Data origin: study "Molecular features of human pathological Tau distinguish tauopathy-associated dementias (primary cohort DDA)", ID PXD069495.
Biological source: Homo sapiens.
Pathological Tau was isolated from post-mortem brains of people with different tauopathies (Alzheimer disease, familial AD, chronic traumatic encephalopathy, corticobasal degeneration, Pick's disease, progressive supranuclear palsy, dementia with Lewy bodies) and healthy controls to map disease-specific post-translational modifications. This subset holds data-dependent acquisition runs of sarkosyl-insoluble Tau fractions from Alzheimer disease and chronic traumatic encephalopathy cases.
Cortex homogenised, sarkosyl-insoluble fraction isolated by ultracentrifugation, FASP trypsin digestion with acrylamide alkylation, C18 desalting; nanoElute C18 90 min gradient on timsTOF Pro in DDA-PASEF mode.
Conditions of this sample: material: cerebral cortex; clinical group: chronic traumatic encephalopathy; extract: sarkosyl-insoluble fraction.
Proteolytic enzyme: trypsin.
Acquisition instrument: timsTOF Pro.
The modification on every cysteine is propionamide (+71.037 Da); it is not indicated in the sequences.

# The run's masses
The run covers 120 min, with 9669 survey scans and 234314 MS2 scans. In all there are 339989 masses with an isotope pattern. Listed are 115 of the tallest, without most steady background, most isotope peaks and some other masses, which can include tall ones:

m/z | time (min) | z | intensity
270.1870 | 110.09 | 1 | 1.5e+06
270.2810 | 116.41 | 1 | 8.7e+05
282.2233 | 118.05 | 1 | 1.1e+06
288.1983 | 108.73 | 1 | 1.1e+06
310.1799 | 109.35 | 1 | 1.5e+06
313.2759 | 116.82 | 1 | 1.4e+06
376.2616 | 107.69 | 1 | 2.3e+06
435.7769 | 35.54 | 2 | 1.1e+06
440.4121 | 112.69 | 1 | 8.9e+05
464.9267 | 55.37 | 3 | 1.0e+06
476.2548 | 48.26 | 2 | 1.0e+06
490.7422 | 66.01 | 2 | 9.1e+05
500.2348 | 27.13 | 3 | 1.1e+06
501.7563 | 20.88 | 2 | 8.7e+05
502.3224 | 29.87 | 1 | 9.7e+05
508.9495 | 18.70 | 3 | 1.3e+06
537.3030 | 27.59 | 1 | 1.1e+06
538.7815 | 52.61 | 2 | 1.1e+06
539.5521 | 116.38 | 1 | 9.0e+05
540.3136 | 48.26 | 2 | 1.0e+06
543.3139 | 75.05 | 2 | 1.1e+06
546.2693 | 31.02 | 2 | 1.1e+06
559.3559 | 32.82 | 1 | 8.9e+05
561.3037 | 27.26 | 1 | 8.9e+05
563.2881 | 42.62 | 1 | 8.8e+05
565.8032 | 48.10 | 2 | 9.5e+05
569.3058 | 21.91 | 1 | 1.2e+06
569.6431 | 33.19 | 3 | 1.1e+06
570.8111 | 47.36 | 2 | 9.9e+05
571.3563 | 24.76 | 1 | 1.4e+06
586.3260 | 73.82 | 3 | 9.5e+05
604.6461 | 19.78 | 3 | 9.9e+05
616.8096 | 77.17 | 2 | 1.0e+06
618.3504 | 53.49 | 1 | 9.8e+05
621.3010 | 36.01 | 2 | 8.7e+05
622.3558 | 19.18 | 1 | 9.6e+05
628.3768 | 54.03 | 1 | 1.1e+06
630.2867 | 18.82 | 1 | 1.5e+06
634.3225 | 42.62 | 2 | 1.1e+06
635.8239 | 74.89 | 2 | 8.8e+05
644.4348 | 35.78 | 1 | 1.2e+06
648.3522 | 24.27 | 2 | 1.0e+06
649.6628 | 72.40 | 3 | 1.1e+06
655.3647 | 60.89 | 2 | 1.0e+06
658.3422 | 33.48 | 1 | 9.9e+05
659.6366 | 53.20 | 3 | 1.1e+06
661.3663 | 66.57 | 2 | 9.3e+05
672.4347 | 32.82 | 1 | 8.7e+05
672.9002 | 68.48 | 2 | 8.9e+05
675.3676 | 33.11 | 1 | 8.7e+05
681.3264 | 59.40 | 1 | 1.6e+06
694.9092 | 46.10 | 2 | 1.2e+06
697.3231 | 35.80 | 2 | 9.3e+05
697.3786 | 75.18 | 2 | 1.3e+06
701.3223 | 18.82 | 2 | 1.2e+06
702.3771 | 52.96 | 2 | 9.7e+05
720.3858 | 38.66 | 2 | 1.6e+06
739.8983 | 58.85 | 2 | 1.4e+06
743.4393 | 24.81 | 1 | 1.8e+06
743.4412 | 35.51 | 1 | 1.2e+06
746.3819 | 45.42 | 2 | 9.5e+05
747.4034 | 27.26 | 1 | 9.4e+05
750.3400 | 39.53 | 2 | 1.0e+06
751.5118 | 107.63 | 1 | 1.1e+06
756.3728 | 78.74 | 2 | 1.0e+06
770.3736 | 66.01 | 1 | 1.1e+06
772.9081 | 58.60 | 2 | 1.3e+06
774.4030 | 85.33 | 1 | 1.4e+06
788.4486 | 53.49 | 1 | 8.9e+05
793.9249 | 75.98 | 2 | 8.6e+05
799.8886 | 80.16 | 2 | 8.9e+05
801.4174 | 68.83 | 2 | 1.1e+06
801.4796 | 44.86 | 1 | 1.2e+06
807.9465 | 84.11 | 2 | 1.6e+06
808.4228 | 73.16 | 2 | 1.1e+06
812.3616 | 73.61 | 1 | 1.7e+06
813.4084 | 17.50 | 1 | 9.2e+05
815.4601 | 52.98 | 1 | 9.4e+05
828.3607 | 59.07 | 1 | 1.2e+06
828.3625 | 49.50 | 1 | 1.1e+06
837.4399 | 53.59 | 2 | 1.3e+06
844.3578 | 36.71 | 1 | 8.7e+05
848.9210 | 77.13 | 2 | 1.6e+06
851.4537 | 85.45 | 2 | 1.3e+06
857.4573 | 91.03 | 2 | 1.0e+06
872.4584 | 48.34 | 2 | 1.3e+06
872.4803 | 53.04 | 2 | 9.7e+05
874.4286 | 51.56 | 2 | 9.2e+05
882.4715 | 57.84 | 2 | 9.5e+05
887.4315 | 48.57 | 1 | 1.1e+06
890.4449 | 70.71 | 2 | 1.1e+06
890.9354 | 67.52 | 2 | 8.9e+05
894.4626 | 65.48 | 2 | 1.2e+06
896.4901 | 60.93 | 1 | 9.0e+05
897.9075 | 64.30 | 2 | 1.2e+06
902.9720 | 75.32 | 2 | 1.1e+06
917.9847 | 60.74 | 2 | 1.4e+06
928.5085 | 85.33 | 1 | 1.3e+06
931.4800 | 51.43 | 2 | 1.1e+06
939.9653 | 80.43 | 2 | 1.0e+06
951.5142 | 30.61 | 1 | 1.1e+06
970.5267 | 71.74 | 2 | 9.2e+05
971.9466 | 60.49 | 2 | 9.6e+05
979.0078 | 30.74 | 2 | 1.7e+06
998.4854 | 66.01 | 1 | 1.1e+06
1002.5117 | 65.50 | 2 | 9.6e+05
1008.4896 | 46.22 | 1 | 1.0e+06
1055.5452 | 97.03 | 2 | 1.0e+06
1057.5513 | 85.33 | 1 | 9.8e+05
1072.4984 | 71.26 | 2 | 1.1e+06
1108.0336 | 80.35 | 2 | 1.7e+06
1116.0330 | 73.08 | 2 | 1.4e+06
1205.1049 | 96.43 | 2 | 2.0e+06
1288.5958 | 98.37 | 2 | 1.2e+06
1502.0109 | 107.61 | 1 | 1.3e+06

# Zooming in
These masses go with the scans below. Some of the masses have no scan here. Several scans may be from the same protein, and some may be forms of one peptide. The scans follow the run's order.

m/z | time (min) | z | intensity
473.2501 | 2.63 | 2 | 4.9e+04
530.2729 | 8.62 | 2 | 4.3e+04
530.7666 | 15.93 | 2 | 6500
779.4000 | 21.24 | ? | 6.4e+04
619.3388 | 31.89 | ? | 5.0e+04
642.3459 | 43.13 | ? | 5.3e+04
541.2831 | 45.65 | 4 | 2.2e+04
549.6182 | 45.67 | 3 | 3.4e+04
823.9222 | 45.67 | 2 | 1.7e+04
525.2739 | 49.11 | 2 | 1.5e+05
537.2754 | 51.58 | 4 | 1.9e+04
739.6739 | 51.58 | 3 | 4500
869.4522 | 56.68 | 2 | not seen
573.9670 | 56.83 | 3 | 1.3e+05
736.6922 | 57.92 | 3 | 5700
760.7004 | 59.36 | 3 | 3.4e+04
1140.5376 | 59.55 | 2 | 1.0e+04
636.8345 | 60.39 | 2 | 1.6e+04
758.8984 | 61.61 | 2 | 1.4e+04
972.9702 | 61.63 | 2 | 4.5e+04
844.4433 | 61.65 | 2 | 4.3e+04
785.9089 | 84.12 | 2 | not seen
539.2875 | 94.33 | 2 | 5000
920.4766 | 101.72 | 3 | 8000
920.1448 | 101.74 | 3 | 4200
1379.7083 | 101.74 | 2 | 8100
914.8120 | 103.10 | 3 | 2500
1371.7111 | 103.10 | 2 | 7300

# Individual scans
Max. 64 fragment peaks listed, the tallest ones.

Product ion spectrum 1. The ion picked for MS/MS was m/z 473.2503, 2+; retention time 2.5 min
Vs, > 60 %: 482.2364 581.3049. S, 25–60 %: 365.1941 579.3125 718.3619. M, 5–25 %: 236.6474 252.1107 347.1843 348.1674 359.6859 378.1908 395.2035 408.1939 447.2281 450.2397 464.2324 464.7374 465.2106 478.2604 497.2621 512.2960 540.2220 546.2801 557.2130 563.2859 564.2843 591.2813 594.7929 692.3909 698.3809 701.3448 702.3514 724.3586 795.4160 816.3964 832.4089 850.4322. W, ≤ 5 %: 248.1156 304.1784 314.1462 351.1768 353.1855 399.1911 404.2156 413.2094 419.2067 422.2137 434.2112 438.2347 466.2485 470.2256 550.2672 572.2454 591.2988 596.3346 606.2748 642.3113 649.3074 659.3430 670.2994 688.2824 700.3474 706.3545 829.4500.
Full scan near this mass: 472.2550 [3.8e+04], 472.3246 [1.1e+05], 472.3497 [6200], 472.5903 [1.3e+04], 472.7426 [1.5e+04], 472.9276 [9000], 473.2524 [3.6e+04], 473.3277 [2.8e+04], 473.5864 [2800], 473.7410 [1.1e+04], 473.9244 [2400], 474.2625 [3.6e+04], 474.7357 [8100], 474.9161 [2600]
Putative IDs: {"LNHVSYGR": 0.99}
From: Glutamate dehydrogenase 1, mitochondrial (GLUD1, P00367) (or a close relative)
Peaks accounted for:
internal NH 252.1107
b3-H2O 347.1843
b3-NH3 348.1674
internal NHV 351.1768
y6++ 359.6859
b3 365.1941
y3 395.2035
y7-NH3++ 408.1939
p-NH3++ 464.7374
y4-NH3 465.2106
y4 482.2364
y5-NH3 564.2843
y5 581.3049
y6-H2O 700.3474
y6 718.3619
y7 832.4089

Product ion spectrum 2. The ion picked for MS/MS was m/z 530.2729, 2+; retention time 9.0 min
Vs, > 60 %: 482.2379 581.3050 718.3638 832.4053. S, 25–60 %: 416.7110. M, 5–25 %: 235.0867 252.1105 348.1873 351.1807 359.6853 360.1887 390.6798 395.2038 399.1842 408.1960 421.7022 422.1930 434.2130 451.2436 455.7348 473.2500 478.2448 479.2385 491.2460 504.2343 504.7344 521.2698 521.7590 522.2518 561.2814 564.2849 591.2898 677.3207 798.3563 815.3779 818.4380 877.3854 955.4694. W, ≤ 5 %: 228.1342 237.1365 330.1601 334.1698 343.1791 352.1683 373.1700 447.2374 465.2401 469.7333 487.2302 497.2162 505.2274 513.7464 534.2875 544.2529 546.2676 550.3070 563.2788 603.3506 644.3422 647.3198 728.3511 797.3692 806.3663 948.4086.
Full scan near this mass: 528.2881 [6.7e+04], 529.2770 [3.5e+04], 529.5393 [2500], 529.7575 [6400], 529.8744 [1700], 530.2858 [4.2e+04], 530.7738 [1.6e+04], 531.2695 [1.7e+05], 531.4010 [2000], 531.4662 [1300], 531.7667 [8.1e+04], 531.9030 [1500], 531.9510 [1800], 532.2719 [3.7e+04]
Against scan 1, this peptide measures about 114.05 Da heavier. Recurring here: scan 1's y3, y4, y5, y6, y6++ and y7. Shifted by that mass: scan 1's b3 to 479.2385 (b4 here).
Putative IDs: {"NLNHVSYGR": 0.99}
From: Glutamate dehydrogenase 1, mitochondrial (GLUD1, P00367) (or a close relative)
Peaks accounted for:
b2 228.1342
internal HV 237.1365
internal NH 252.1105
internal NHV 351.1807
y6++ 359.6853
y3 395.2038
y7-NH3++ 408.1960
y7++ 416.7110
b8-H2O++ 434.2130
a4 451.2436
y8++ 473.2500
b4 479.2385
y4 482.2379
internal HVSY 487.2302
p-H2O++ 521.2698
p-NH3++ 521.7590
b5-NH3 561.2814
y5-NH3 564.2849
y5 581.3050
b6-H2O 647.3198
y6 718.3638
y7-NH3 815.3779
y7 832.4053

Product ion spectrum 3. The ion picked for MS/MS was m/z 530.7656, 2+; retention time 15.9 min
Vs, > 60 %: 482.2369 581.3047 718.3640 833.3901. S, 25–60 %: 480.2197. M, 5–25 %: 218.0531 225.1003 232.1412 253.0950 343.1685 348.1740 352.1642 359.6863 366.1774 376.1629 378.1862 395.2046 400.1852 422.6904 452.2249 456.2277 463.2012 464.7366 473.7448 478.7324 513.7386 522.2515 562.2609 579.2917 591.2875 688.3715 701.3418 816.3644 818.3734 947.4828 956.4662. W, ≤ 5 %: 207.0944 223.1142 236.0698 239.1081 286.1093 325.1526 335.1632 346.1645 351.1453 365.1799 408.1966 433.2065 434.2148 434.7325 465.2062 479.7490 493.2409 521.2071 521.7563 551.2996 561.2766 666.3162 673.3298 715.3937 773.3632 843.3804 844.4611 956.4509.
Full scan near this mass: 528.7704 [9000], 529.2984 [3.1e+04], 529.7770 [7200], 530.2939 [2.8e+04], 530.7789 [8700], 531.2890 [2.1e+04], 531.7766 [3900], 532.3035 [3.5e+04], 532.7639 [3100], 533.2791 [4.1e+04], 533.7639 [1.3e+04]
Against scan 2, the neutral mass is about 0.99 Da heavier. Shared peaks include scan 2's y3, y4, y5, y6 and y6++. Shifted by that mass, divided by the ion's charge: that scan's b4 to 480.2197, y7 to 833.3901, y8++ to 473.7448.
Putative IDs: {"NLN[Deamidated]HVSYGR": 0.99}
From: Glutamate dehydrogenase 1, mitochondrial (GLUD1, P00367) (or a close relative)
Peaks accounted for:
internal N[Deamidated]H-CO 225.1003
y2 232.1412
internal N[Deamidated]H 253.0950
b3-H2O 325.1526
internal N[Deamidated]HV 352.1642
y6++ 359.6863
internal LN[Deamidated]H 366.1774
y3 395.2046
y7-H2O++ 408.1966
a4 452.2249
y8-H2O++ 464.7366
y4-NH3 465.2062
y8++ 473.7448
b4 480.2197
y4 482.2369
p-H2O++ 521.7563
p-NH3++ 522.2515
b5-H2O 561.2766
b5-NH3 562.2609
b5 579.2917
y5 581.3047
b6 666.3162
y6-NH3 701.3418
y6 718.3640
y7-NH3 816.3644
y7 833.3901

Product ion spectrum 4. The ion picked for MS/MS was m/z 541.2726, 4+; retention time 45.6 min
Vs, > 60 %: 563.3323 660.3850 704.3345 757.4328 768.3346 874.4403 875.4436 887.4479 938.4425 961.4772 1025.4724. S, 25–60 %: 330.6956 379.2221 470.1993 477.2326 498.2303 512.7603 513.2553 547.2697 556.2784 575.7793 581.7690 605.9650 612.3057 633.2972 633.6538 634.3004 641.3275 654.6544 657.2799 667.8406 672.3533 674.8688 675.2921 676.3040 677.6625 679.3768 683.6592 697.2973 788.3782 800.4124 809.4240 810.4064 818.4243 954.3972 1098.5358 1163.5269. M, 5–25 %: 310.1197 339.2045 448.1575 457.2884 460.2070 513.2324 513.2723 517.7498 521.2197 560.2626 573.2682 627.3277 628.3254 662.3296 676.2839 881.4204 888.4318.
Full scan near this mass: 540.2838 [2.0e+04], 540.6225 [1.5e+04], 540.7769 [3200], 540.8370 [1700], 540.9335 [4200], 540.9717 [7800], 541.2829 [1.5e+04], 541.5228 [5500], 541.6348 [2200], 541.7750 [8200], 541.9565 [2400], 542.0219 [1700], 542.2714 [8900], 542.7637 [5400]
Putative IDs: {"ISGASEKDIVHSGLAYT[Dehydrated]M[Oxidation]ER": 0.25, "ISGASEKDIVHSGLAYTM[Oxidation]E[Dehydrated]R": 0.15, "another sequence or form": 0.60}
These differ only in where the modification sits.
From: Glutamate dehydrogenase 1, mitochondrial (GLUD1, P00367), if the peptide is right
Peaks accounted for (first sequence):
internal SEKD 460.2070
y9++ 513.2324
y10++ 581.7690
y5-CH4SO 633.2972
b13++ 641.3275
y18+++ 654.6544
y19+++ 683.6592
y5 697.2973
y6-CH4SO 704.3345
y6 768.3346
b8 788.3782
y8-CH4SO 874.4403
y8-CH4SO isotope 875.4436
y7 881.4204
y8 938.4425
y9-CH4SO 961.4772
y9 1025.4724
y10-CH4SO 1098.5358

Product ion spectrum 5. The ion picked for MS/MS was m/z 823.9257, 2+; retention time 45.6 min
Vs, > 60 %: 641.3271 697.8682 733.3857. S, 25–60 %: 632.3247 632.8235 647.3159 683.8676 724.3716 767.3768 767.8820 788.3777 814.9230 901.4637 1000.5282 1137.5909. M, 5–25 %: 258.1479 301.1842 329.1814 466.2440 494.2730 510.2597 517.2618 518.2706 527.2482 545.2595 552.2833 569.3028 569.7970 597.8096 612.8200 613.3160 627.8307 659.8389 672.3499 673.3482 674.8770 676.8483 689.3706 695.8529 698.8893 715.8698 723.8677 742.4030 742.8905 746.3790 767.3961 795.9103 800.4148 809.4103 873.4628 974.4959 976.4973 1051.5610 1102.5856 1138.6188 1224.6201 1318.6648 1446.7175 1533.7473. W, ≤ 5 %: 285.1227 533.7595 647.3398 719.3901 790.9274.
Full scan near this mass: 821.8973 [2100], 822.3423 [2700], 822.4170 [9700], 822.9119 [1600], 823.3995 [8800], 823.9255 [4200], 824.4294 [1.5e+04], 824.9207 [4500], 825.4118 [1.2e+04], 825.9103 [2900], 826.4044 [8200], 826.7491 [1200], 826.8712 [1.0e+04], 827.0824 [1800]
Putative IDs: {"ISGASEKDIVHSGLAY": 0.99}
From: Glutamate dehydrogenase 1, mitochondrial (GLUD1, P00367)
Peaks accounted for:
b3 258.1479
b4 329.1814
y5 510.2597
a6 517.2618
b6-H2O 527.2482
b6 545.2595
b11++ 569.3028
b12++ 612.8200
b12++ isotope 613.3160
b13-H2O++ 632.3247
b13-NH3++ 632.8235
b13++ 641.3271
y6 647.3159
y12++ 659.8389
b7 673.3482
b14++ 697.8682
y14++ 723.8677
b15-H2O++ 724.3716
b15++ 733.3857
y7 746.3790
y15++ 767.3768
y15++ isotope 767.8820
b8 788.3777
p-H2O++ 814.9230
a9 873.4628
b9 901.4637
y9 974.4959
b10 1000.5282
y10 1102.5856
b11 1137.5909
b12 1224.6201
y12 1318.6648
y14 1446.7175
y15 1533.7473

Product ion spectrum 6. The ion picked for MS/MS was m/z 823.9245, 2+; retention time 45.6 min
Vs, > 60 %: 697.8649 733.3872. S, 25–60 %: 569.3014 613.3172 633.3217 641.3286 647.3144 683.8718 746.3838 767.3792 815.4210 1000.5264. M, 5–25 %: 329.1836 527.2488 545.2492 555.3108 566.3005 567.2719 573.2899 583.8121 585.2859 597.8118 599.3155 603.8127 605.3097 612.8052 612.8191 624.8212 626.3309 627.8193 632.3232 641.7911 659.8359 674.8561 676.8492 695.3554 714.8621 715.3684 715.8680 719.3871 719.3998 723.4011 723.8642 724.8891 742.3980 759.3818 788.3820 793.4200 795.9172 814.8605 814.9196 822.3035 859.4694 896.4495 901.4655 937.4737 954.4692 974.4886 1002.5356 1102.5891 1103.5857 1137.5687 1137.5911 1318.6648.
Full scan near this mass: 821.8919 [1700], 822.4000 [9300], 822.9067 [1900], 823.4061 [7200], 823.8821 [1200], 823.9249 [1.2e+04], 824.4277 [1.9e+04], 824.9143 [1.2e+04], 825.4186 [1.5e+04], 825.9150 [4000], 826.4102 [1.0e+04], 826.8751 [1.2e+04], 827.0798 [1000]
Same precursor as scan 5 and at about the same time. The peaks in common include scan 5's y6, y7, y9, y10, y12, y12++, y14++ and y15++.
Putative IDs: {"ISGASEKDIVHSGLAY": 0.99}
From: Glutamate dehydrogenase 1, mitochondrial (GLUD1, P00367)
Peaks accounted for:
b4 329.1836
b6-H2O 527.2488
b6 545.2492
b11++ 569.3014
b12-H2O++ 603.8127
b12++ 612.8191
b13-H2O++ 632.3232
b13++ 641.3286
y6 647.3144
y12++ 659.8359
y13++ 695.3554
b14++ 697.8649
y14-H2O++ 714.8621
y14-H2O++ isotope 715.3684
y14-H2O++ 2nd isotope 715.8680
y14++ 723.8642
b15++ 733.3872
y7 746.3838
y15++ 767.3792
b8 788.3820
p-H2O++ 814.9196
p-NH3++ 815.4210
y8 859.4694
b9 901.4655
y9 974.4886
b10 1000.5264
y10 1102.5891
y10 isotope 1103.5857
b11 1137.5911
y12 1318.6648

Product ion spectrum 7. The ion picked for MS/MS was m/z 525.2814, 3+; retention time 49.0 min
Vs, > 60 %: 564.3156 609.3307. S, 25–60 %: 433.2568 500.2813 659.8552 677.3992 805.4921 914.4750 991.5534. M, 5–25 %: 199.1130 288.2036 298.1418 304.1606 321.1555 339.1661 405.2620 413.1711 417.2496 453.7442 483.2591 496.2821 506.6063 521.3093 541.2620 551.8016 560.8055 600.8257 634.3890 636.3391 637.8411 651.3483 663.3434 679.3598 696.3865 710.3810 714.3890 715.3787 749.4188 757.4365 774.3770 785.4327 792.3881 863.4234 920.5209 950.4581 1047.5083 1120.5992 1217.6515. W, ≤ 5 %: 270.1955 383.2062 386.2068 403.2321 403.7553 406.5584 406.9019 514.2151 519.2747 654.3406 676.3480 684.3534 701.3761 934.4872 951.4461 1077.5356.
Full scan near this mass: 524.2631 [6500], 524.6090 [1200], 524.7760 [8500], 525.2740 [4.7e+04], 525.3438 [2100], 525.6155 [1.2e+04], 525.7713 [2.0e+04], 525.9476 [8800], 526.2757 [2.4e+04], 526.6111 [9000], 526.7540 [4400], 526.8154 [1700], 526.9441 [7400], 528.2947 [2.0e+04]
Putative IDs: {"GPTTPEADKIFLER": 0.99}
From: Glutamate dehydrogenase 1, mitochondrial (GLUD1, P00367) (or a close relative)
Peaks accounted for:
internal PEA 298.1418
y2 304.1606
b4-H2O 339.1661
y3 417.2496
y8++ 496.2821
p-H2O+++ 519.2747
internal PEADK 541.2620
y9-H2O++ 551.8016
y9++ 560.8055
y4 564.3156
y10++ 609.3307
y11-NH3++ 651.3483
y11++ 659.8552
y5 677.3992
y12-H2O++ 701.3761
y12++ 710.3810
y6 805.4921
y7 920.5209
y8 991.5534
y9 1120.5992
y10 1217.6515

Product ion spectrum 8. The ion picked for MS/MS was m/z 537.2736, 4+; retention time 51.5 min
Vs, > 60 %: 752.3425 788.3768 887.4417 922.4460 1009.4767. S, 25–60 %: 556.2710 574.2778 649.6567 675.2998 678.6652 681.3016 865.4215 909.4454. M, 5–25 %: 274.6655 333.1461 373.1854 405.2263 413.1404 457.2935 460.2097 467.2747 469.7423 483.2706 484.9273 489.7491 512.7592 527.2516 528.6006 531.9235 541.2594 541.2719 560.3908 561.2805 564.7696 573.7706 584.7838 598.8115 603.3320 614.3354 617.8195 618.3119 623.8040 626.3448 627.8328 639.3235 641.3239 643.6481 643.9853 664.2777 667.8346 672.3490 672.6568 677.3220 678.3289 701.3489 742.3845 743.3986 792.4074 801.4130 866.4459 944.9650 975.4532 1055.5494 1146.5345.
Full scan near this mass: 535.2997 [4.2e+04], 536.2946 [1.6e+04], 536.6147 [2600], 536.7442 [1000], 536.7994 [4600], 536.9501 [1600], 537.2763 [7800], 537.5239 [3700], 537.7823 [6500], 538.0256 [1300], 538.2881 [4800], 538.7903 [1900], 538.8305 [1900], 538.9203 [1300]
Compared with scan 5, the neutral mass is about 499.23 Da heavier. Recurring here: that scan's b8 and b13++. Shifted by that mass, divided by the ion's charge: that scan's y5 to 1009.4767 (y9 here), y6 to 1146.5345 (y10 here), y12++ to 909.4454 (y16++ here).
Putative IDs: {"ISGASEKDIVHSGLAYT[Dehydrated]MER": 0.55, "ISGASEKDIVHSGLAYTME[Dehydrated]R": 0.30, "another sequence or form": 0.15}
These differ only in where the modification sits.
From: Glutamate dehydrogenase 1, mitochondrial (GLUD1, P00367)
Peaks accounted for (first sequence):
y10-H2O++ 564.7696
y10++ 573.7706
b13++ 641.3239
y5-NH3 664.2777
y19+++ 678.3289
y5 681.3016
y6 752.3425
b8 788.3768
y14-H2O++ 792.4074
y14++ 801.4130
y7 865.4215
y16++ 909.4454
y8 922.4460
y17++ 944.9650
y9 1009.4767
y10 1146.5345

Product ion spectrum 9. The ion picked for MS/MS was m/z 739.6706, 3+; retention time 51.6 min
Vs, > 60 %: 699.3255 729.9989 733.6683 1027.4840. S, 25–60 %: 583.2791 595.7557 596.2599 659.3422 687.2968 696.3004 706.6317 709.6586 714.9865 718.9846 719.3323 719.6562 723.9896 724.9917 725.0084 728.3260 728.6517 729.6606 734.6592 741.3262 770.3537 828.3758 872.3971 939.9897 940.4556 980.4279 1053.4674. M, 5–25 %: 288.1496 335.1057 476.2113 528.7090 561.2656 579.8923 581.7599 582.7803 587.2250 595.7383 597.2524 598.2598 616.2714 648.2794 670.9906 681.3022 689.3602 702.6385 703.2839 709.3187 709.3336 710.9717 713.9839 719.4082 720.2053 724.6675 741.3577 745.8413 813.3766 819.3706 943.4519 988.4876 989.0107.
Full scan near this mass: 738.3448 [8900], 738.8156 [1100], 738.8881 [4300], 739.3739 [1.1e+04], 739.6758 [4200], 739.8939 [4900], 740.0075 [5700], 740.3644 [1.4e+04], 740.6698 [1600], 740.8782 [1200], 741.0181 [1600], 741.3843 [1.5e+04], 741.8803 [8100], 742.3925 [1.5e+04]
Putative IDs: {"ISGASEKDIVHSGLAYTMER with an iron(III) ion in place of three protons (+52.911 Da) (unlocalised)": 0.40, "another sequence or form": 0.60}
From: Glutamate dehydrogenase 1, mitochondrial (GLUD1, P00367), if the peptide is right
Peaks accounted for:
y10++ 582.7803
b11++ 595.7557
b11++ isotope 596.2599
y5-H2O 681.3022
y5 699.3255
p-H2O+++ 733.6683
y6 770.3537
y8 940.4556
y17++ 980.4279
y9 1027.4840

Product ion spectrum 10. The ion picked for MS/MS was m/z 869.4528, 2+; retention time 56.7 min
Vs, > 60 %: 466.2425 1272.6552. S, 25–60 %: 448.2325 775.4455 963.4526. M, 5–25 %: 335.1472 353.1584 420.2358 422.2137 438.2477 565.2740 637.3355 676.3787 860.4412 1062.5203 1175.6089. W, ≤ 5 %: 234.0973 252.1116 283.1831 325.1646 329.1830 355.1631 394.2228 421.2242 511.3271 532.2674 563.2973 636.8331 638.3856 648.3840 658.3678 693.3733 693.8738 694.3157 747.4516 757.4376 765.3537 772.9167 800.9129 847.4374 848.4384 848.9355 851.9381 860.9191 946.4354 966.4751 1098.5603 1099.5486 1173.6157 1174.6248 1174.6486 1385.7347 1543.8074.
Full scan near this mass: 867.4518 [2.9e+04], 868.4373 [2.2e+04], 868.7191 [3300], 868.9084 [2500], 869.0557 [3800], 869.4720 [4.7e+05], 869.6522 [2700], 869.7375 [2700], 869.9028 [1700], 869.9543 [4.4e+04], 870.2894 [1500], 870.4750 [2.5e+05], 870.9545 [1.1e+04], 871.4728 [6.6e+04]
Putative IDs: {"HGGTIPIVPTAEFQDR": 0.99}
From: Glutamate dehydrogenase 1, mitochondrial (GLUD1, P00367)
Peaks accounted for:
b3-H2O 234.0973
b3 252.1116
a4 325.1646
internal GGTI 329.1830
b4-H2O 335.1472
b4 353.1584
a5 438.2477
b5-H2O 448.2325
b5 466.2425
b6 563.2973
y4 565.2740
y11++ 636.8331
y11++ isotope 637.3355
a7 648.3840
b7-H2O 658.3678
b7 676.3787
y12++ 693.3733
y12++ isotope 693.8738
y5 694.3157
a8 747.4516
b8-H2O 757.4376
y6 765.3537
b8 775.4455
y15++ 800.9129
p-H2O++ 860.4412
y8-NH3 946.4354
y8 963.4526
y9 1062.5203
b12 1173.6157
b12 isotope 1174.6248
y10 1175.6089
y11 1272.6552
y12 1385.7347
y14 1543.8074

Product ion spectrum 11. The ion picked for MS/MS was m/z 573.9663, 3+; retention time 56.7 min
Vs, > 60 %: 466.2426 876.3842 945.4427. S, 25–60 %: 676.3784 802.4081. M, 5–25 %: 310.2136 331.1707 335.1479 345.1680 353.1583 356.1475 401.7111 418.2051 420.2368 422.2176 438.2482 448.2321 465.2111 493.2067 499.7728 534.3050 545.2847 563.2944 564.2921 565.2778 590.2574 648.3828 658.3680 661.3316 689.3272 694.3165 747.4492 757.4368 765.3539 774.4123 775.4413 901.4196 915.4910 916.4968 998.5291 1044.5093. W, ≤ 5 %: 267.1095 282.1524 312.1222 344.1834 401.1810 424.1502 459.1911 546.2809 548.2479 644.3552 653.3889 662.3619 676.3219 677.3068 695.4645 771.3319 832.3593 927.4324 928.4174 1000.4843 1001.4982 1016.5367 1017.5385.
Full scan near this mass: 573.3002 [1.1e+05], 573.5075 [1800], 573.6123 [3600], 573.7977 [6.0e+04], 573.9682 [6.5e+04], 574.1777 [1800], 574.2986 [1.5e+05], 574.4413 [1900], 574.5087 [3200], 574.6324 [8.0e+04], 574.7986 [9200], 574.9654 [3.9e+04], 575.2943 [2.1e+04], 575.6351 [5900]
Against scan 10, the neutral mass is about 18.01 Da lighter. The peaks in common include scan 10's b4, b5, b6, b7, b8, y4, y5 and y6. Moved by the same mass: that scan's y8 to 945.4427, y9 to 1044.5093.
Putative IDs: {"HGGTIPIVPT[Dehydrated]AEFQDR": 0.90}
From: Glutamate dehydrogenase 1, mitochondrial (GLUD1, P00367)
Peaks accounted for:
b6++ 282.1524
internal PIV 310.2136
b4-H2O 335.1479
b4 353.1583
y3-NH3 401.1810
y3 418.2051
a5 438.2482
b5-H2O 448.2321
b5 466.2426
b6-H2O 545.2847
y4-NH3 548.2479
b6 563.2944
y4 565.2778
a7 648.3828
b7-H2O 658.3680
b7 676.3784
y5 694.3165
a8 747.4492
b8-H2O 757.4368
y6 765.3539
b8 775.4413
y8-H2O 927.4324
y8-NH3 928.4174
y8 945.4427
y9 1044.5093

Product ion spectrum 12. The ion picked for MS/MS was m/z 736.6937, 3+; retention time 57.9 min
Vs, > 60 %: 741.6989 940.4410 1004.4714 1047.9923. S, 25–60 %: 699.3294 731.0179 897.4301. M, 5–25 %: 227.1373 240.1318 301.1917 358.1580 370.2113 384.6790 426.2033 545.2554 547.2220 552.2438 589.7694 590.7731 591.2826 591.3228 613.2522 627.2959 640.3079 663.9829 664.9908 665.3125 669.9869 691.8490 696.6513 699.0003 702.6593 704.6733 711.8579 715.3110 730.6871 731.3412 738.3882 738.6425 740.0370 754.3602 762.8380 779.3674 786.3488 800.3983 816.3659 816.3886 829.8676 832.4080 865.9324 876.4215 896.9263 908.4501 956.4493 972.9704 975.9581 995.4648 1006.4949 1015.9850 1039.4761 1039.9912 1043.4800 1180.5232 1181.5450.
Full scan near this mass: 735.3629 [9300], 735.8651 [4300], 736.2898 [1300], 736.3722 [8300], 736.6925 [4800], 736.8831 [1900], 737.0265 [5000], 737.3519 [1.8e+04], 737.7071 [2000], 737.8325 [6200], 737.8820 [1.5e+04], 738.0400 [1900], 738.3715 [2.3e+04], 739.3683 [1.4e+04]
Against scan 5, this peptide measures about 561.22 Da heavier. Shared peaks include scan 5's b6. Moved by the same mass, divided by the ion's charge: that scan's y12++ to 940.4410 (y16++ here), y14++ to 1004.4714 (y18++ here), y15++ to 1047.9923 (y19++ here).
Putative IDs: {"ISGASEK[Formyl]DIVHSGLAYTM[Oxidation]ER": 0.90}
From: Glutamate dehydrogenase 1, mitochondrial (GLUD1, P00367)
Peaks accounted for:
b3-H2O 240.1318
y5++ 358.1580
b6 545.2554
y4 552.2438
y10++ 590.7731
y11++ 640.3079
y18+++ 669.9869
y19+++ 699.0003
b14++ 711.8579
y5 715.3110
p-H2O+++ 730.6871
p-NH3+++ 731.0179
b15-H2O++ 738.3882
y13++ 754.3602
y6 786.3488
b8 816.3659
y14++ 832.4080
y15++ 896.9263
y16-CH4SO++ 908.4501
y16++ 940.4410
y8 956.4493
y17++ 975.9581
y18-H2O++ 995.4648
y18++ 1004.4714
y19-CH4SO++ 1015.9850
y19-NH3++ 1039.4761
y9 1043.4800
y19++ 1047.9923
y10 1180.5232

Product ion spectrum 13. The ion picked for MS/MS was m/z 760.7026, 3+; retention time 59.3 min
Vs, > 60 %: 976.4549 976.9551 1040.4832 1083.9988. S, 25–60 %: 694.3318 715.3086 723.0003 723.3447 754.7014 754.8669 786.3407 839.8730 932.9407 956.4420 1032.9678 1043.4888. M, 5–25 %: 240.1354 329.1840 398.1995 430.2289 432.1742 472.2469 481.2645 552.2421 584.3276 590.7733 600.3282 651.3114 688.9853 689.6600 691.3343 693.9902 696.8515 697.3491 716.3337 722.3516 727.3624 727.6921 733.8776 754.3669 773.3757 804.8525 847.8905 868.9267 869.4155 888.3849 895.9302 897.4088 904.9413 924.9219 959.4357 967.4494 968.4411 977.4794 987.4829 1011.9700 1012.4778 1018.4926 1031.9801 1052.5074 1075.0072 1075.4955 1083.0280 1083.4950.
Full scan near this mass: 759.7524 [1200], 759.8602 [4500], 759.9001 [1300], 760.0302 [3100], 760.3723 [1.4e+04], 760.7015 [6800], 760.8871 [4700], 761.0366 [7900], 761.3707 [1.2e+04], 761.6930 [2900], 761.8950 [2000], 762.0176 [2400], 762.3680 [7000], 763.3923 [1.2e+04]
Against scan 12, the neutral mass is about 72.03 Da heavier. Recurring here: that scan's y4, y5, y6, y8, y9, y10++ and y13++. Shifted by that mass, divided by the ion's charge: scan 12's b8 to 888.3849, y15++ to 932.9407, y16++ to 976.4549, y17++ to 1011.9700, y18++ to 1040.4832.
Putative IDs: {"ISGASEK[Succinyl]DIVHSGLAYTM[Oxidation]ER": 0.85, "another sequence or form": 0.15}
From: Glutamate dehydrogenase 1, mitochondrial (GLUD1, P00367)
Peaks accounted for:
b3-H2O 240.1354
b4 329.1840
b5-H2O 398.1995
y4 552.2421
y10++ 590.7733
y5-CH4SO 651.3114
b13++ 691.3343
y18+++ 693.9902
y12++ 696.8515
y5 715.3086
y19+++ 723.0003
y13++ 754.3669
p-H2O+++ 754.7014
y13++ isotope 754.8669
b7 773.3757
y6 786.3407
b8 888.3849
y15++ 932.9407
y8 956.4420
y16-H2O++ 967.4494
y16++ 976.4549
y16++ isotope 976.9551
y17++ 1011.9700
y17++ isotope 1012.4778
y18-NH3++ 1031.9801
y18++ 1040.4832
y9 1043.4888
y19-H2O++ 1075.0072
y19-NH3++ 1075.4955
y19++ 1083.9988

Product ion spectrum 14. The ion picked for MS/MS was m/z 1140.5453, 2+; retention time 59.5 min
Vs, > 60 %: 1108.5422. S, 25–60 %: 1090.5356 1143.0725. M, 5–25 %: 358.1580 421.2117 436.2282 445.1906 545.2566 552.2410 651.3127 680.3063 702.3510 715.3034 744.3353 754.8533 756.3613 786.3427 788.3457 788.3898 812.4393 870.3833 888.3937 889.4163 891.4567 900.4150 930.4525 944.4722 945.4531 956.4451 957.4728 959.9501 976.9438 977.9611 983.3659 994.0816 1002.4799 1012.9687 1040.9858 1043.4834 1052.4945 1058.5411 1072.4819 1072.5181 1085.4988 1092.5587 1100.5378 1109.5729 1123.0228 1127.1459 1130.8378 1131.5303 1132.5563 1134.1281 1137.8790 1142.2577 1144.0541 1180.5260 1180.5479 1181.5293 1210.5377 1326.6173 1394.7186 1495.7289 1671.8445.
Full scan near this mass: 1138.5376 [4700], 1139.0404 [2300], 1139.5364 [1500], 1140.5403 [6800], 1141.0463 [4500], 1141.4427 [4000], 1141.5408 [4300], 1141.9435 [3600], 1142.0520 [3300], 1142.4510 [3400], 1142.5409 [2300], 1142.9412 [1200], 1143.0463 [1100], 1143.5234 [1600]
Putative IDs: {"ISGASEK[Succinyl]DIVHSGLAYTM[Oxidation]ER": 0.30, "another sequence or form": 0.70}
From: Glutamate dehydrogenase 1, mitochondrial (GLUD1, P00367), if the peptide is right
Peaks accounted for:
internal SEK[Succinyl] 445.1906
b6 545.2566
y4 552.2410
y5 715.3034
y6 786.3427
b8-H2O 870.3833
b8 888.3937
y8 956.4451
y9 1043.4834
b10 1100.5378
p-CH4SO++ 1108.5422
p-H2O++ 1131.5303
y10 1180.5479

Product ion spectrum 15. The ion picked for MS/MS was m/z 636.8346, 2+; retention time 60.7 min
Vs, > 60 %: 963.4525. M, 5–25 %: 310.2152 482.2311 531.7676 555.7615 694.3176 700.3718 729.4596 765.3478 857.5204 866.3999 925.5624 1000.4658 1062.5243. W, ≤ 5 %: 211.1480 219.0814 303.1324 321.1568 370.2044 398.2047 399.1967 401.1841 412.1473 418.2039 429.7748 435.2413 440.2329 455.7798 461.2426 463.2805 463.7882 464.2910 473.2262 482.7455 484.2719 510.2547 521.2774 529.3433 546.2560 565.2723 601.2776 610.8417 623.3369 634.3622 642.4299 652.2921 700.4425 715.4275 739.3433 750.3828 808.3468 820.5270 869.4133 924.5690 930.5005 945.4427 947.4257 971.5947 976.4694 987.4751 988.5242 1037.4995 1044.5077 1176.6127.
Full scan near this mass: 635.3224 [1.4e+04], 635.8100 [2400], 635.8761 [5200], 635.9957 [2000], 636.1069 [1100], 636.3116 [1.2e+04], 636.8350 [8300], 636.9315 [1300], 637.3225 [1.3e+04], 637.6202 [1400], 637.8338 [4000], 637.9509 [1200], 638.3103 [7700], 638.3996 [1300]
Compared with scan 10, this peptide measures about 465.24 Da lighter. The peaks in common include that scan's y4, y5, y6, y8 and y9. Moved by the same mass: scan 10's b7 to 211.1480 (b2 here), b8 to 310.2152 (b3 here).
Putative IDs: {"PIVPTAEFQDR": 0.99}
From: Glutamate dehydrogenase 1, mitochondrial (GLUD1, P00367)
Peaks accounted for:
b2 211.1480
b3 310.2152
y3-NH3 401.1841
y3 418.2039
y8-H2O++ 473.2262
y8++ 482.2311
y9++ 531.7676
internal PTAEF 546.2560
y4 565.2723
y5 694.3176
y6 765.3478
y7 866.3999
y8-H2O 945.4427
y8 963.4525
y9-H2O 1044.5077
y9 1062.5243

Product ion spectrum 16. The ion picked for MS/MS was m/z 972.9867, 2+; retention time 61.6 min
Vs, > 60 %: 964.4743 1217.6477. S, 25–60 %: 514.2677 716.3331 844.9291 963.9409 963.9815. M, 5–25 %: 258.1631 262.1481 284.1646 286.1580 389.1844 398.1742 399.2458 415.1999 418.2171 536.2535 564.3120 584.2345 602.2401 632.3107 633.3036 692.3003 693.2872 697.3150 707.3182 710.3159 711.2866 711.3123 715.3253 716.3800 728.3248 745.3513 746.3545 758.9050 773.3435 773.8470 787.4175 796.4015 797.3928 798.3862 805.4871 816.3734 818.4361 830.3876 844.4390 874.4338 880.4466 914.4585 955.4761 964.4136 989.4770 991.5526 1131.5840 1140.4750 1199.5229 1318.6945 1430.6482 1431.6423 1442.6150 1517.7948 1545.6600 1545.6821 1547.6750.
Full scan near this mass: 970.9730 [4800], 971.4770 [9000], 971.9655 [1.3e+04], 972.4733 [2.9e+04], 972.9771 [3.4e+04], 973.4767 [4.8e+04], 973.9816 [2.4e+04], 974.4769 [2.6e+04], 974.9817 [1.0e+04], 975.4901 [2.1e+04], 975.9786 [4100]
Against scan 7, the neutral mass is about 371.14 Da heavier. The peaks in common include that scan's y4, y6, y8 and y10.
Putative IDs: {"EGANGPTTPEADKIFLER": 0.90}
From: Glutamate dehydrogenase 1, mitochondrial (GLUD1, P00367) (or a close relative)
Peaks accounted for:
y4 564.3120
b8-H2O 710.3159
b8-NH3 711.2866
b8 728.3248
y13++ 758.9050
y14++ 787.4175
y6 805.4871
y15++ 844.4390
p-H2O++ 963.9815
p-NH3++ 964.4743
y8 991.5526
b12 1140.4750
y10 1217.6477
y11 1318.6945

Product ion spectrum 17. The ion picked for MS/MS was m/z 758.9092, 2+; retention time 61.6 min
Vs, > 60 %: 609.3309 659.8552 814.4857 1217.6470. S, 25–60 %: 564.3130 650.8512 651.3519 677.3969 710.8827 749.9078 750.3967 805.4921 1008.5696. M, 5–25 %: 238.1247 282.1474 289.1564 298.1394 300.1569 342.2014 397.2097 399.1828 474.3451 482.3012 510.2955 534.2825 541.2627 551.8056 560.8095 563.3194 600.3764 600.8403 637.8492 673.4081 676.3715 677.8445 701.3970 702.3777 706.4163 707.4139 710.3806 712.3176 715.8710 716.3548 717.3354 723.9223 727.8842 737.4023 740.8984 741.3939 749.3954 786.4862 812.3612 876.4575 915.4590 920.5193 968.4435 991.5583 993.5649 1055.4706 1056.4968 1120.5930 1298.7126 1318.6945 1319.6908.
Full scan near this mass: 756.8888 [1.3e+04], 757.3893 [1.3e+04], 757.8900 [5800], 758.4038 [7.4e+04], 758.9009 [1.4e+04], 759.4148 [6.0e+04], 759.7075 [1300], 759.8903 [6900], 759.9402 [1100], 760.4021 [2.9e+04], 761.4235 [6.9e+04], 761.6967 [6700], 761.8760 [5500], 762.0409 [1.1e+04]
Relative to scan 7, this peptide measures about 57.02 Da lighter. Recurring here: scan 7's y7, y8, y9, y9++, y10, y10++, y11++ and y12++.
Putative IDs: {"PTTPEADKIFLER": 0.99}
From: Glutamate dehydrogenase 1, mitochondrial (GLUD1, P00367) (or a close relative)
Peaks accounted for:
b3-H2O 282.1474
internal PEA 298.1394
b3 300.1569
b4 397.2097
internal PEADK 541.2627
y9-H2O++ 551.8056
y9++ 560.8095
y4 564.3130
y10++ 609.3309
y11-H2O++ 650.8512
y11-NH3++ 651.3519
y11++ 659.8552
y5 677.3969
y12++ 710.3806
y12++ isotope 710.8827
b7 712.3176
p-H2O++ 749.9078
p-NH3++ 750.3967
y6 805.4921
y7 920.5193
y8 991.5583
y9 1120.5930
y10 1217.6470
y11 1318.6945
y11 isotope 1319.6908

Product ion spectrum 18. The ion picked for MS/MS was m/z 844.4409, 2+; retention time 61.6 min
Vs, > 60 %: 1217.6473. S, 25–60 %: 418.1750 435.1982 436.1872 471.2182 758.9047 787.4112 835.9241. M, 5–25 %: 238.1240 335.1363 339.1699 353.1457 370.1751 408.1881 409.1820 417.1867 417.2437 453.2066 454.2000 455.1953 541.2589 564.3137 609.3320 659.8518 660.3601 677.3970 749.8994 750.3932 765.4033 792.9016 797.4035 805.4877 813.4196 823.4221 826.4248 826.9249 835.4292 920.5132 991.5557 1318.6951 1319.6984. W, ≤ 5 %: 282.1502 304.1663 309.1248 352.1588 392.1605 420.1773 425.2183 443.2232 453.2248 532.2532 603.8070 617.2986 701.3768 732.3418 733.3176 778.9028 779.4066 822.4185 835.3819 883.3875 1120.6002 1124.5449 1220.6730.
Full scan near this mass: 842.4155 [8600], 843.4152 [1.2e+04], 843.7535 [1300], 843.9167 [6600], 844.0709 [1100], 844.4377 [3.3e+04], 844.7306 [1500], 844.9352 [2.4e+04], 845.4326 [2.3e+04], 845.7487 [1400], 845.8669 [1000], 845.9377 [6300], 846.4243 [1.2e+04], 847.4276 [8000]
Against scan 7, the neutral mass is about 114.04 Da heavier. Recurring here: that scan's y5, y6, y7, y8, y9, y10, y10++ and y11++.
Putative IDs: {"NGPTTPEADKIFLER": 0.99}
From: Glutamate dehydrogenase 1, mitochondrial (GLUD1, P00367) (or a close relative)
Peaks accounted for:
y2 304.1663
b4-H2O 352.1588
b4-NH3 353.1457
b4 370.1751
y3 417.2437
a5 443.2232
b5-H2O 453.2066
b5-NH3 454.2000
b5 471.2182
internal PEADK 541.2589
y4 564.3137
y10++ 609.3320
y11++ 659.8518
y5-NH3 660.3601
y5 677.3970
y12-H2O++ 701.3768
y13-H2O++ 749.8994
y13-NH3++ 750.3932
y13++ 758.9047
y14-NH3++ 778.9028
y14-NH3++ isotope 779.4066
y14++ 787.4112
y6 805.4877
p-H2O++ 835.4292
p-NH3++ 835.9241
b9 883.3875
y7 920.5132
y8 991.5557
y9 1120.6002
b11 1124.5449
y10 1217.6473
y11 1318.6951
y11 isotope 1319.6984

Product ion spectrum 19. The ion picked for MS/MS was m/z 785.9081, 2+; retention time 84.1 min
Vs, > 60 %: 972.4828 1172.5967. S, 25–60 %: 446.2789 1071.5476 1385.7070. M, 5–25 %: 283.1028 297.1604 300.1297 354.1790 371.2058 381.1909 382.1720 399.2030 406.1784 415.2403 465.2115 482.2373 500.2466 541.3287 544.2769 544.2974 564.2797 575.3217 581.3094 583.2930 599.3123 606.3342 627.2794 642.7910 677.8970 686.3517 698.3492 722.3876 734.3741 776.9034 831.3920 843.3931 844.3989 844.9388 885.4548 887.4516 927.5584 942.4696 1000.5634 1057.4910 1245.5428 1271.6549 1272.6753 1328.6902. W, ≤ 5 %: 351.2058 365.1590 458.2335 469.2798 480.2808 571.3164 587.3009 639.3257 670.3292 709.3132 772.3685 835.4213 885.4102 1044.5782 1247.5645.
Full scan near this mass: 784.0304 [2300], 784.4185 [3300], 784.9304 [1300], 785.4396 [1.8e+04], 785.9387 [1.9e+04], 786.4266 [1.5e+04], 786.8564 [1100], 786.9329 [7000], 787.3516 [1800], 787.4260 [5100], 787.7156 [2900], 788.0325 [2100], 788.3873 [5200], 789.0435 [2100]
Putative IDs: {"NAGGVTVSYFEWLK": 0.99}
From: Glutamate dehydrogenase 1, mitochondrial (GLUD1, P00367) (or a close relative)
Peaks accounted for:
b4-NH3 283.1028
b4 300.1297
a5 371.2058
b5-H2O 381.1909
b5-NH3 382.1720
b5 399.2030
y3 446.2789
b6-H2O 482.2373
b6 500.2466
a7 571.3164
y4 575.3217
b7-H2O 581.3094
b7 599.3123
b8 686.3517
y5 722.3876
p-H2O++ 776.9034
b9-H2O 831.3920
y6 885.4548
y7 972.4828
y8 1071.5476
y9 1172.5967
y10 1271.6549
y11 1328.6902
y12 1385.7070

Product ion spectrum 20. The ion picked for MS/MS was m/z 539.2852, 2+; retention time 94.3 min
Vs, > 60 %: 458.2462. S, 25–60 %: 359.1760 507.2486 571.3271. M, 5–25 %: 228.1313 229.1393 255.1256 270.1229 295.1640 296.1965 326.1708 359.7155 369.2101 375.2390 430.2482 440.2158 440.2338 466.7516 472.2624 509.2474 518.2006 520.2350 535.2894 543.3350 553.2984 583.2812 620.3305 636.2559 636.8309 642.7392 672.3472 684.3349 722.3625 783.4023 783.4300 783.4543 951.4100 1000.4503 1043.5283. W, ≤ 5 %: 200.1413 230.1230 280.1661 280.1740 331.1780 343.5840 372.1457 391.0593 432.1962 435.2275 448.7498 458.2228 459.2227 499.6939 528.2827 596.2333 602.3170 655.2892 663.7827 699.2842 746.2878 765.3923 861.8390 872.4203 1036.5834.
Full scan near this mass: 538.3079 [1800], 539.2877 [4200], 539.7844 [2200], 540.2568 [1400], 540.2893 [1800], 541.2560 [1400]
Putative IDs: {"NIMVIPDLY": 0.95}
From: Glutamate dehydrogenase 1, mitochondrial (GLUD1, P00367)
Peaks accounted for:
a2 200.1413
b2 228.1313
y2 295.1640
internal IPD 326.1708
a3 331.1780
b3 359.1760
a4 430.2482
b4-H2O 440.2338
b4 458.2462
y4 507.2486
a5 543.3350
b5 571.3271
y5-H2O 602.3170
y5 620.3305
b7-H2O 765.3923
b7 783.4023

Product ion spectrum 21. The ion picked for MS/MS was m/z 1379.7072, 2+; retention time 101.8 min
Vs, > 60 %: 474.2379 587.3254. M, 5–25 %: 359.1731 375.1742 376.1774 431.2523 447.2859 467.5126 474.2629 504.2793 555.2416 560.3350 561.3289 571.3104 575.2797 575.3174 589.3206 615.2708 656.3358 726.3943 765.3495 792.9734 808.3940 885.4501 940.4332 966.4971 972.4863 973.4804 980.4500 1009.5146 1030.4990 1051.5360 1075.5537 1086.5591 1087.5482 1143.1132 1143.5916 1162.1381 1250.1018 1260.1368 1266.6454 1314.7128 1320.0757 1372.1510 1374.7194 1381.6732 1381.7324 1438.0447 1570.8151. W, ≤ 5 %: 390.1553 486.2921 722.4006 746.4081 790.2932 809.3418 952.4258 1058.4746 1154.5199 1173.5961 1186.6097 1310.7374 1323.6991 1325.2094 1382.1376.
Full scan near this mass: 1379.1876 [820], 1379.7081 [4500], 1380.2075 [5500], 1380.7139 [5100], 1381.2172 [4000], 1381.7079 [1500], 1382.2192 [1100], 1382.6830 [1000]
Relative to scan 19, this peptide measures about 1187.60 Da heavier. The peaks in common include scan 19's y4, y5, y6 and y7.
Putative IDs: {"NIM[Oxidation]VIPDLYLNAGGVTVSYFEWLK": 0.90}
From: Glutamate dehydrogenase 1, mitochondrial (GLUD1, P00367)
Peaks accounted for:
b3 375.1742
b4 474.2379
y4 575.3174
b5 587.3254
y5 722.4006
y6 885.4501
y7 972.4863
b9 1075.5537
y19++ 1086.5591
y20++ 1143.1132
y14 1570.8151

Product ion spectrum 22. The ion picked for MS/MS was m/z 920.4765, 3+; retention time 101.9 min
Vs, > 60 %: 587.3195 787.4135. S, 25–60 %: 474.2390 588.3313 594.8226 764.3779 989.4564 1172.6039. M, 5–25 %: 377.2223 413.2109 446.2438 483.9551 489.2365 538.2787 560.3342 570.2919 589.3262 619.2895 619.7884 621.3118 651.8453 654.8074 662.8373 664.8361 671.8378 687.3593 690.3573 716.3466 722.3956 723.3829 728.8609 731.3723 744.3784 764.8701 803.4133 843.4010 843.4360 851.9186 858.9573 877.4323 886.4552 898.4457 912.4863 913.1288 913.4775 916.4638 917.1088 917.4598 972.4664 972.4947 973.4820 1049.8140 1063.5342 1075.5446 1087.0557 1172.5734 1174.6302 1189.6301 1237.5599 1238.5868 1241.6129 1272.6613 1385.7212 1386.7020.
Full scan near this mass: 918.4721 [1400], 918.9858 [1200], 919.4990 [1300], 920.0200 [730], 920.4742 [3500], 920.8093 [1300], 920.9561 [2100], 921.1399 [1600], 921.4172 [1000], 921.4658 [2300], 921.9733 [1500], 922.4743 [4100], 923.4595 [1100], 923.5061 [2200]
Putative IDs: {"NIM[Oxidation]VIPDLYLNAGGVTVSYFEWLK at M+1": 0.30, "NIM[Oxidation]VIPDLYLN[Deamidated]AGGVTVSYFEWLK": 0.05, "another sequence or form": 0.65}
Either deamidation, or the instrument picked a heavier isotope.
From: Glutamate dehydrogenase 1, mitochondrial (GLUD1, P00367), if the peptide is right
Peaks accounted for (first sequence):
a4 446.2438
b4 474.2390
internal PDLY 489.2365
b5-NH3 570.2919
b5 587.3195
y11++ 664.8361
y5 722.3956
b8 912.4863
y7 972.4947
b9 1075.5446
y9 1172.6039
y12 1385.7212

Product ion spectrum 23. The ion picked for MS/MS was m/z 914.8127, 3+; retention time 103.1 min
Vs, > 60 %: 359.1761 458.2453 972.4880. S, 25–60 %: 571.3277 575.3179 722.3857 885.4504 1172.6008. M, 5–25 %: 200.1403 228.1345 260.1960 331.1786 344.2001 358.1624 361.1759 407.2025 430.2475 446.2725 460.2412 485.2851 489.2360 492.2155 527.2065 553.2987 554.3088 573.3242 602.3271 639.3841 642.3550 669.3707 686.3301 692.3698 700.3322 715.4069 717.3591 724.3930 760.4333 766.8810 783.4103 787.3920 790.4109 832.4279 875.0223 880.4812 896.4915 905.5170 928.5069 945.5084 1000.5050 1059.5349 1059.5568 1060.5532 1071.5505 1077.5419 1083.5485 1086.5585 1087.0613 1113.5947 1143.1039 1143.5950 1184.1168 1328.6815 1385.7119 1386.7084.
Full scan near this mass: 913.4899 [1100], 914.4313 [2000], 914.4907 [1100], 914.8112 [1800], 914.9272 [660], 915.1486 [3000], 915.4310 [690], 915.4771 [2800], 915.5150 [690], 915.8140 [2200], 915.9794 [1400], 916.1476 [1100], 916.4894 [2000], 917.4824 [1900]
Against scan 21, the neutral mass is about 15.98 Da lighter. The peaks in common include scan 21's y4, y5, y6, y7, y19++ and y20++. Shifted by that mass: scan 21's b4 to 458.2453, b5 to 571.3277, b9 to 1059.5568.
Putative IDs: {"NIMVIPDLYLNAGGVTVSYFEWLK": 0.99}
From: Glutamate dehydrogenase 1, mitochondrial (GLUD1, P00367)
Peaks accounted for:
a2 200.1403
b2 228.1345
y2 260.1960
a3 331.1786
internal IMV 344.2001
b3 359.1761
a4 430.2475
y3 446.2725
b4 458.2453
internal PDLY 489.2360
b5-NH3 554.3088
b5 571.3277
y4 575.3179
y5 722.3857
b7 783.4103
y6 885.4504
b8 896.4915
y7 972.4880
b9 1059.5568
y8 1071.5505
y19-H2O++ 1077.5419
y19++ 1086.5585
y19++ isotope 1087.0613
y20++ 1143.1039
y9 1172.6008
y21-NH3++ 1184.1168
y11 1328.6815
y12 1385.7119
y12 isotope 1386.7084

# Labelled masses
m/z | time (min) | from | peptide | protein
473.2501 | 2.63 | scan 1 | LNHVSYGR | GLUD1 (or a close relative)
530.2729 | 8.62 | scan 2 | NLNHVSYGR | GLUD1 (or a close relative)
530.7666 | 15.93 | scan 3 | NLN[Deamidated]HVSYGR | GLUD1 (or a close relative)
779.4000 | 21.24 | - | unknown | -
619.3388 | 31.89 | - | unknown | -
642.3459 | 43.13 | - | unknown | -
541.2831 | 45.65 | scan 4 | ISGASEKDIVHSGLAYT[Dehydrated]M[Oxidation]ER (only a guess) | GLUD1, if the peptide is right
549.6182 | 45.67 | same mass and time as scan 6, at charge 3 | ISGASEKDIVHSGLAY | GLUD1
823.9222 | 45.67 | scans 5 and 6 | ISGASEKDIVHSGLAY | GLUD1
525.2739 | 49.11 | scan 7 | GPTTPEADKIFLER | GLUD1 (or a close relative)
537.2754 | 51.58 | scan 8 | ISGASEKDIVHSGLAYT[Dehydrated]MER (site uncertain) | GLUD1
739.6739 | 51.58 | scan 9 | ISGASEKDIVHSGLAYTMER with an iron(III) ion in place of three protons (+52.911 Da); the site is not settled (only a guess) | GLUD1, if the peptide is right
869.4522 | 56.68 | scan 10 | HGGTIPIVPTAEFQDR | GLUD1
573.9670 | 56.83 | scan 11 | HGGTIPIVPT[Dehydrated]AEFQDR | GLUD1
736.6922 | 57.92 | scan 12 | ISGASEK[Formyl]DIVHSGLAYTM[Oxidation]ER | GLUD1
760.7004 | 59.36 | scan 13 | ISGASEK[Succinyl]DIVHSGLAYTM[Oxidation]ER | GLUD1
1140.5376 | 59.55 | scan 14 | ISGASEK[Succinyl]DIVHSGLAYTM[Oxidation]ER (only a guess) | GLUD1, if the peptide is right
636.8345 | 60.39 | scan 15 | PIVPTAEFQDR | GLUD1
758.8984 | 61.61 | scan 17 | PTTPEADKIFLER | GLUD1 (or a close relative)
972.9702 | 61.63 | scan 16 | EGANGPTTPEADKIFLER | GLUD1 (or a close relative)
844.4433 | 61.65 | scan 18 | NGPTTPEADKIFLER | GLUD1 (or a close relative)
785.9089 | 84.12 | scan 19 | NAGGVTVSYFEWLK | GLUD1 (or a close relative)
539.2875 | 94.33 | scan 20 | NIMVIPDLY | GLUD1
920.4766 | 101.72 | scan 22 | NIM[Oxidation]VIPDLYLNAGGVTVSYFEWLK at M+1 (only a guess) | GLUD1, if the peptide is right
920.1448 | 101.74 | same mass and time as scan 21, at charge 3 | NIM[Oxidation]VIPDLYLNAGGVTVSYFEWLK | GLUD1
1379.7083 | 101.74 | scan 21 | NIM[Oxidation]VIPDLYLNAGGVTVSYFEWLK | GLUD1
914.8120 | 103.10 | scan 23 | NIMVIPDLYLNAGGVTVSYFEWLK | GLUD1
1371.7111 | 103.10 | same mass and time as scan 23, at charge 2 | NIMVIPDLYLNAGGVTVSYFEWLK | GLUD1

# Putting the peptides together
- Scans 1, 2, 3, 5, 6, 7, 8, 10, 11, 12, 13, 15, 16, 17, 18, 19, 20, 21 and 23: 13 peptides of Glutamate dehydrogenase 1, mitochondrial (GLUD1, P00367). These scans cover residues 403-453 and 481-516 of its 558 residues. 7 of the peptides could also come from a close relative. Scans 4, 9, 14 and 22 may belong here too.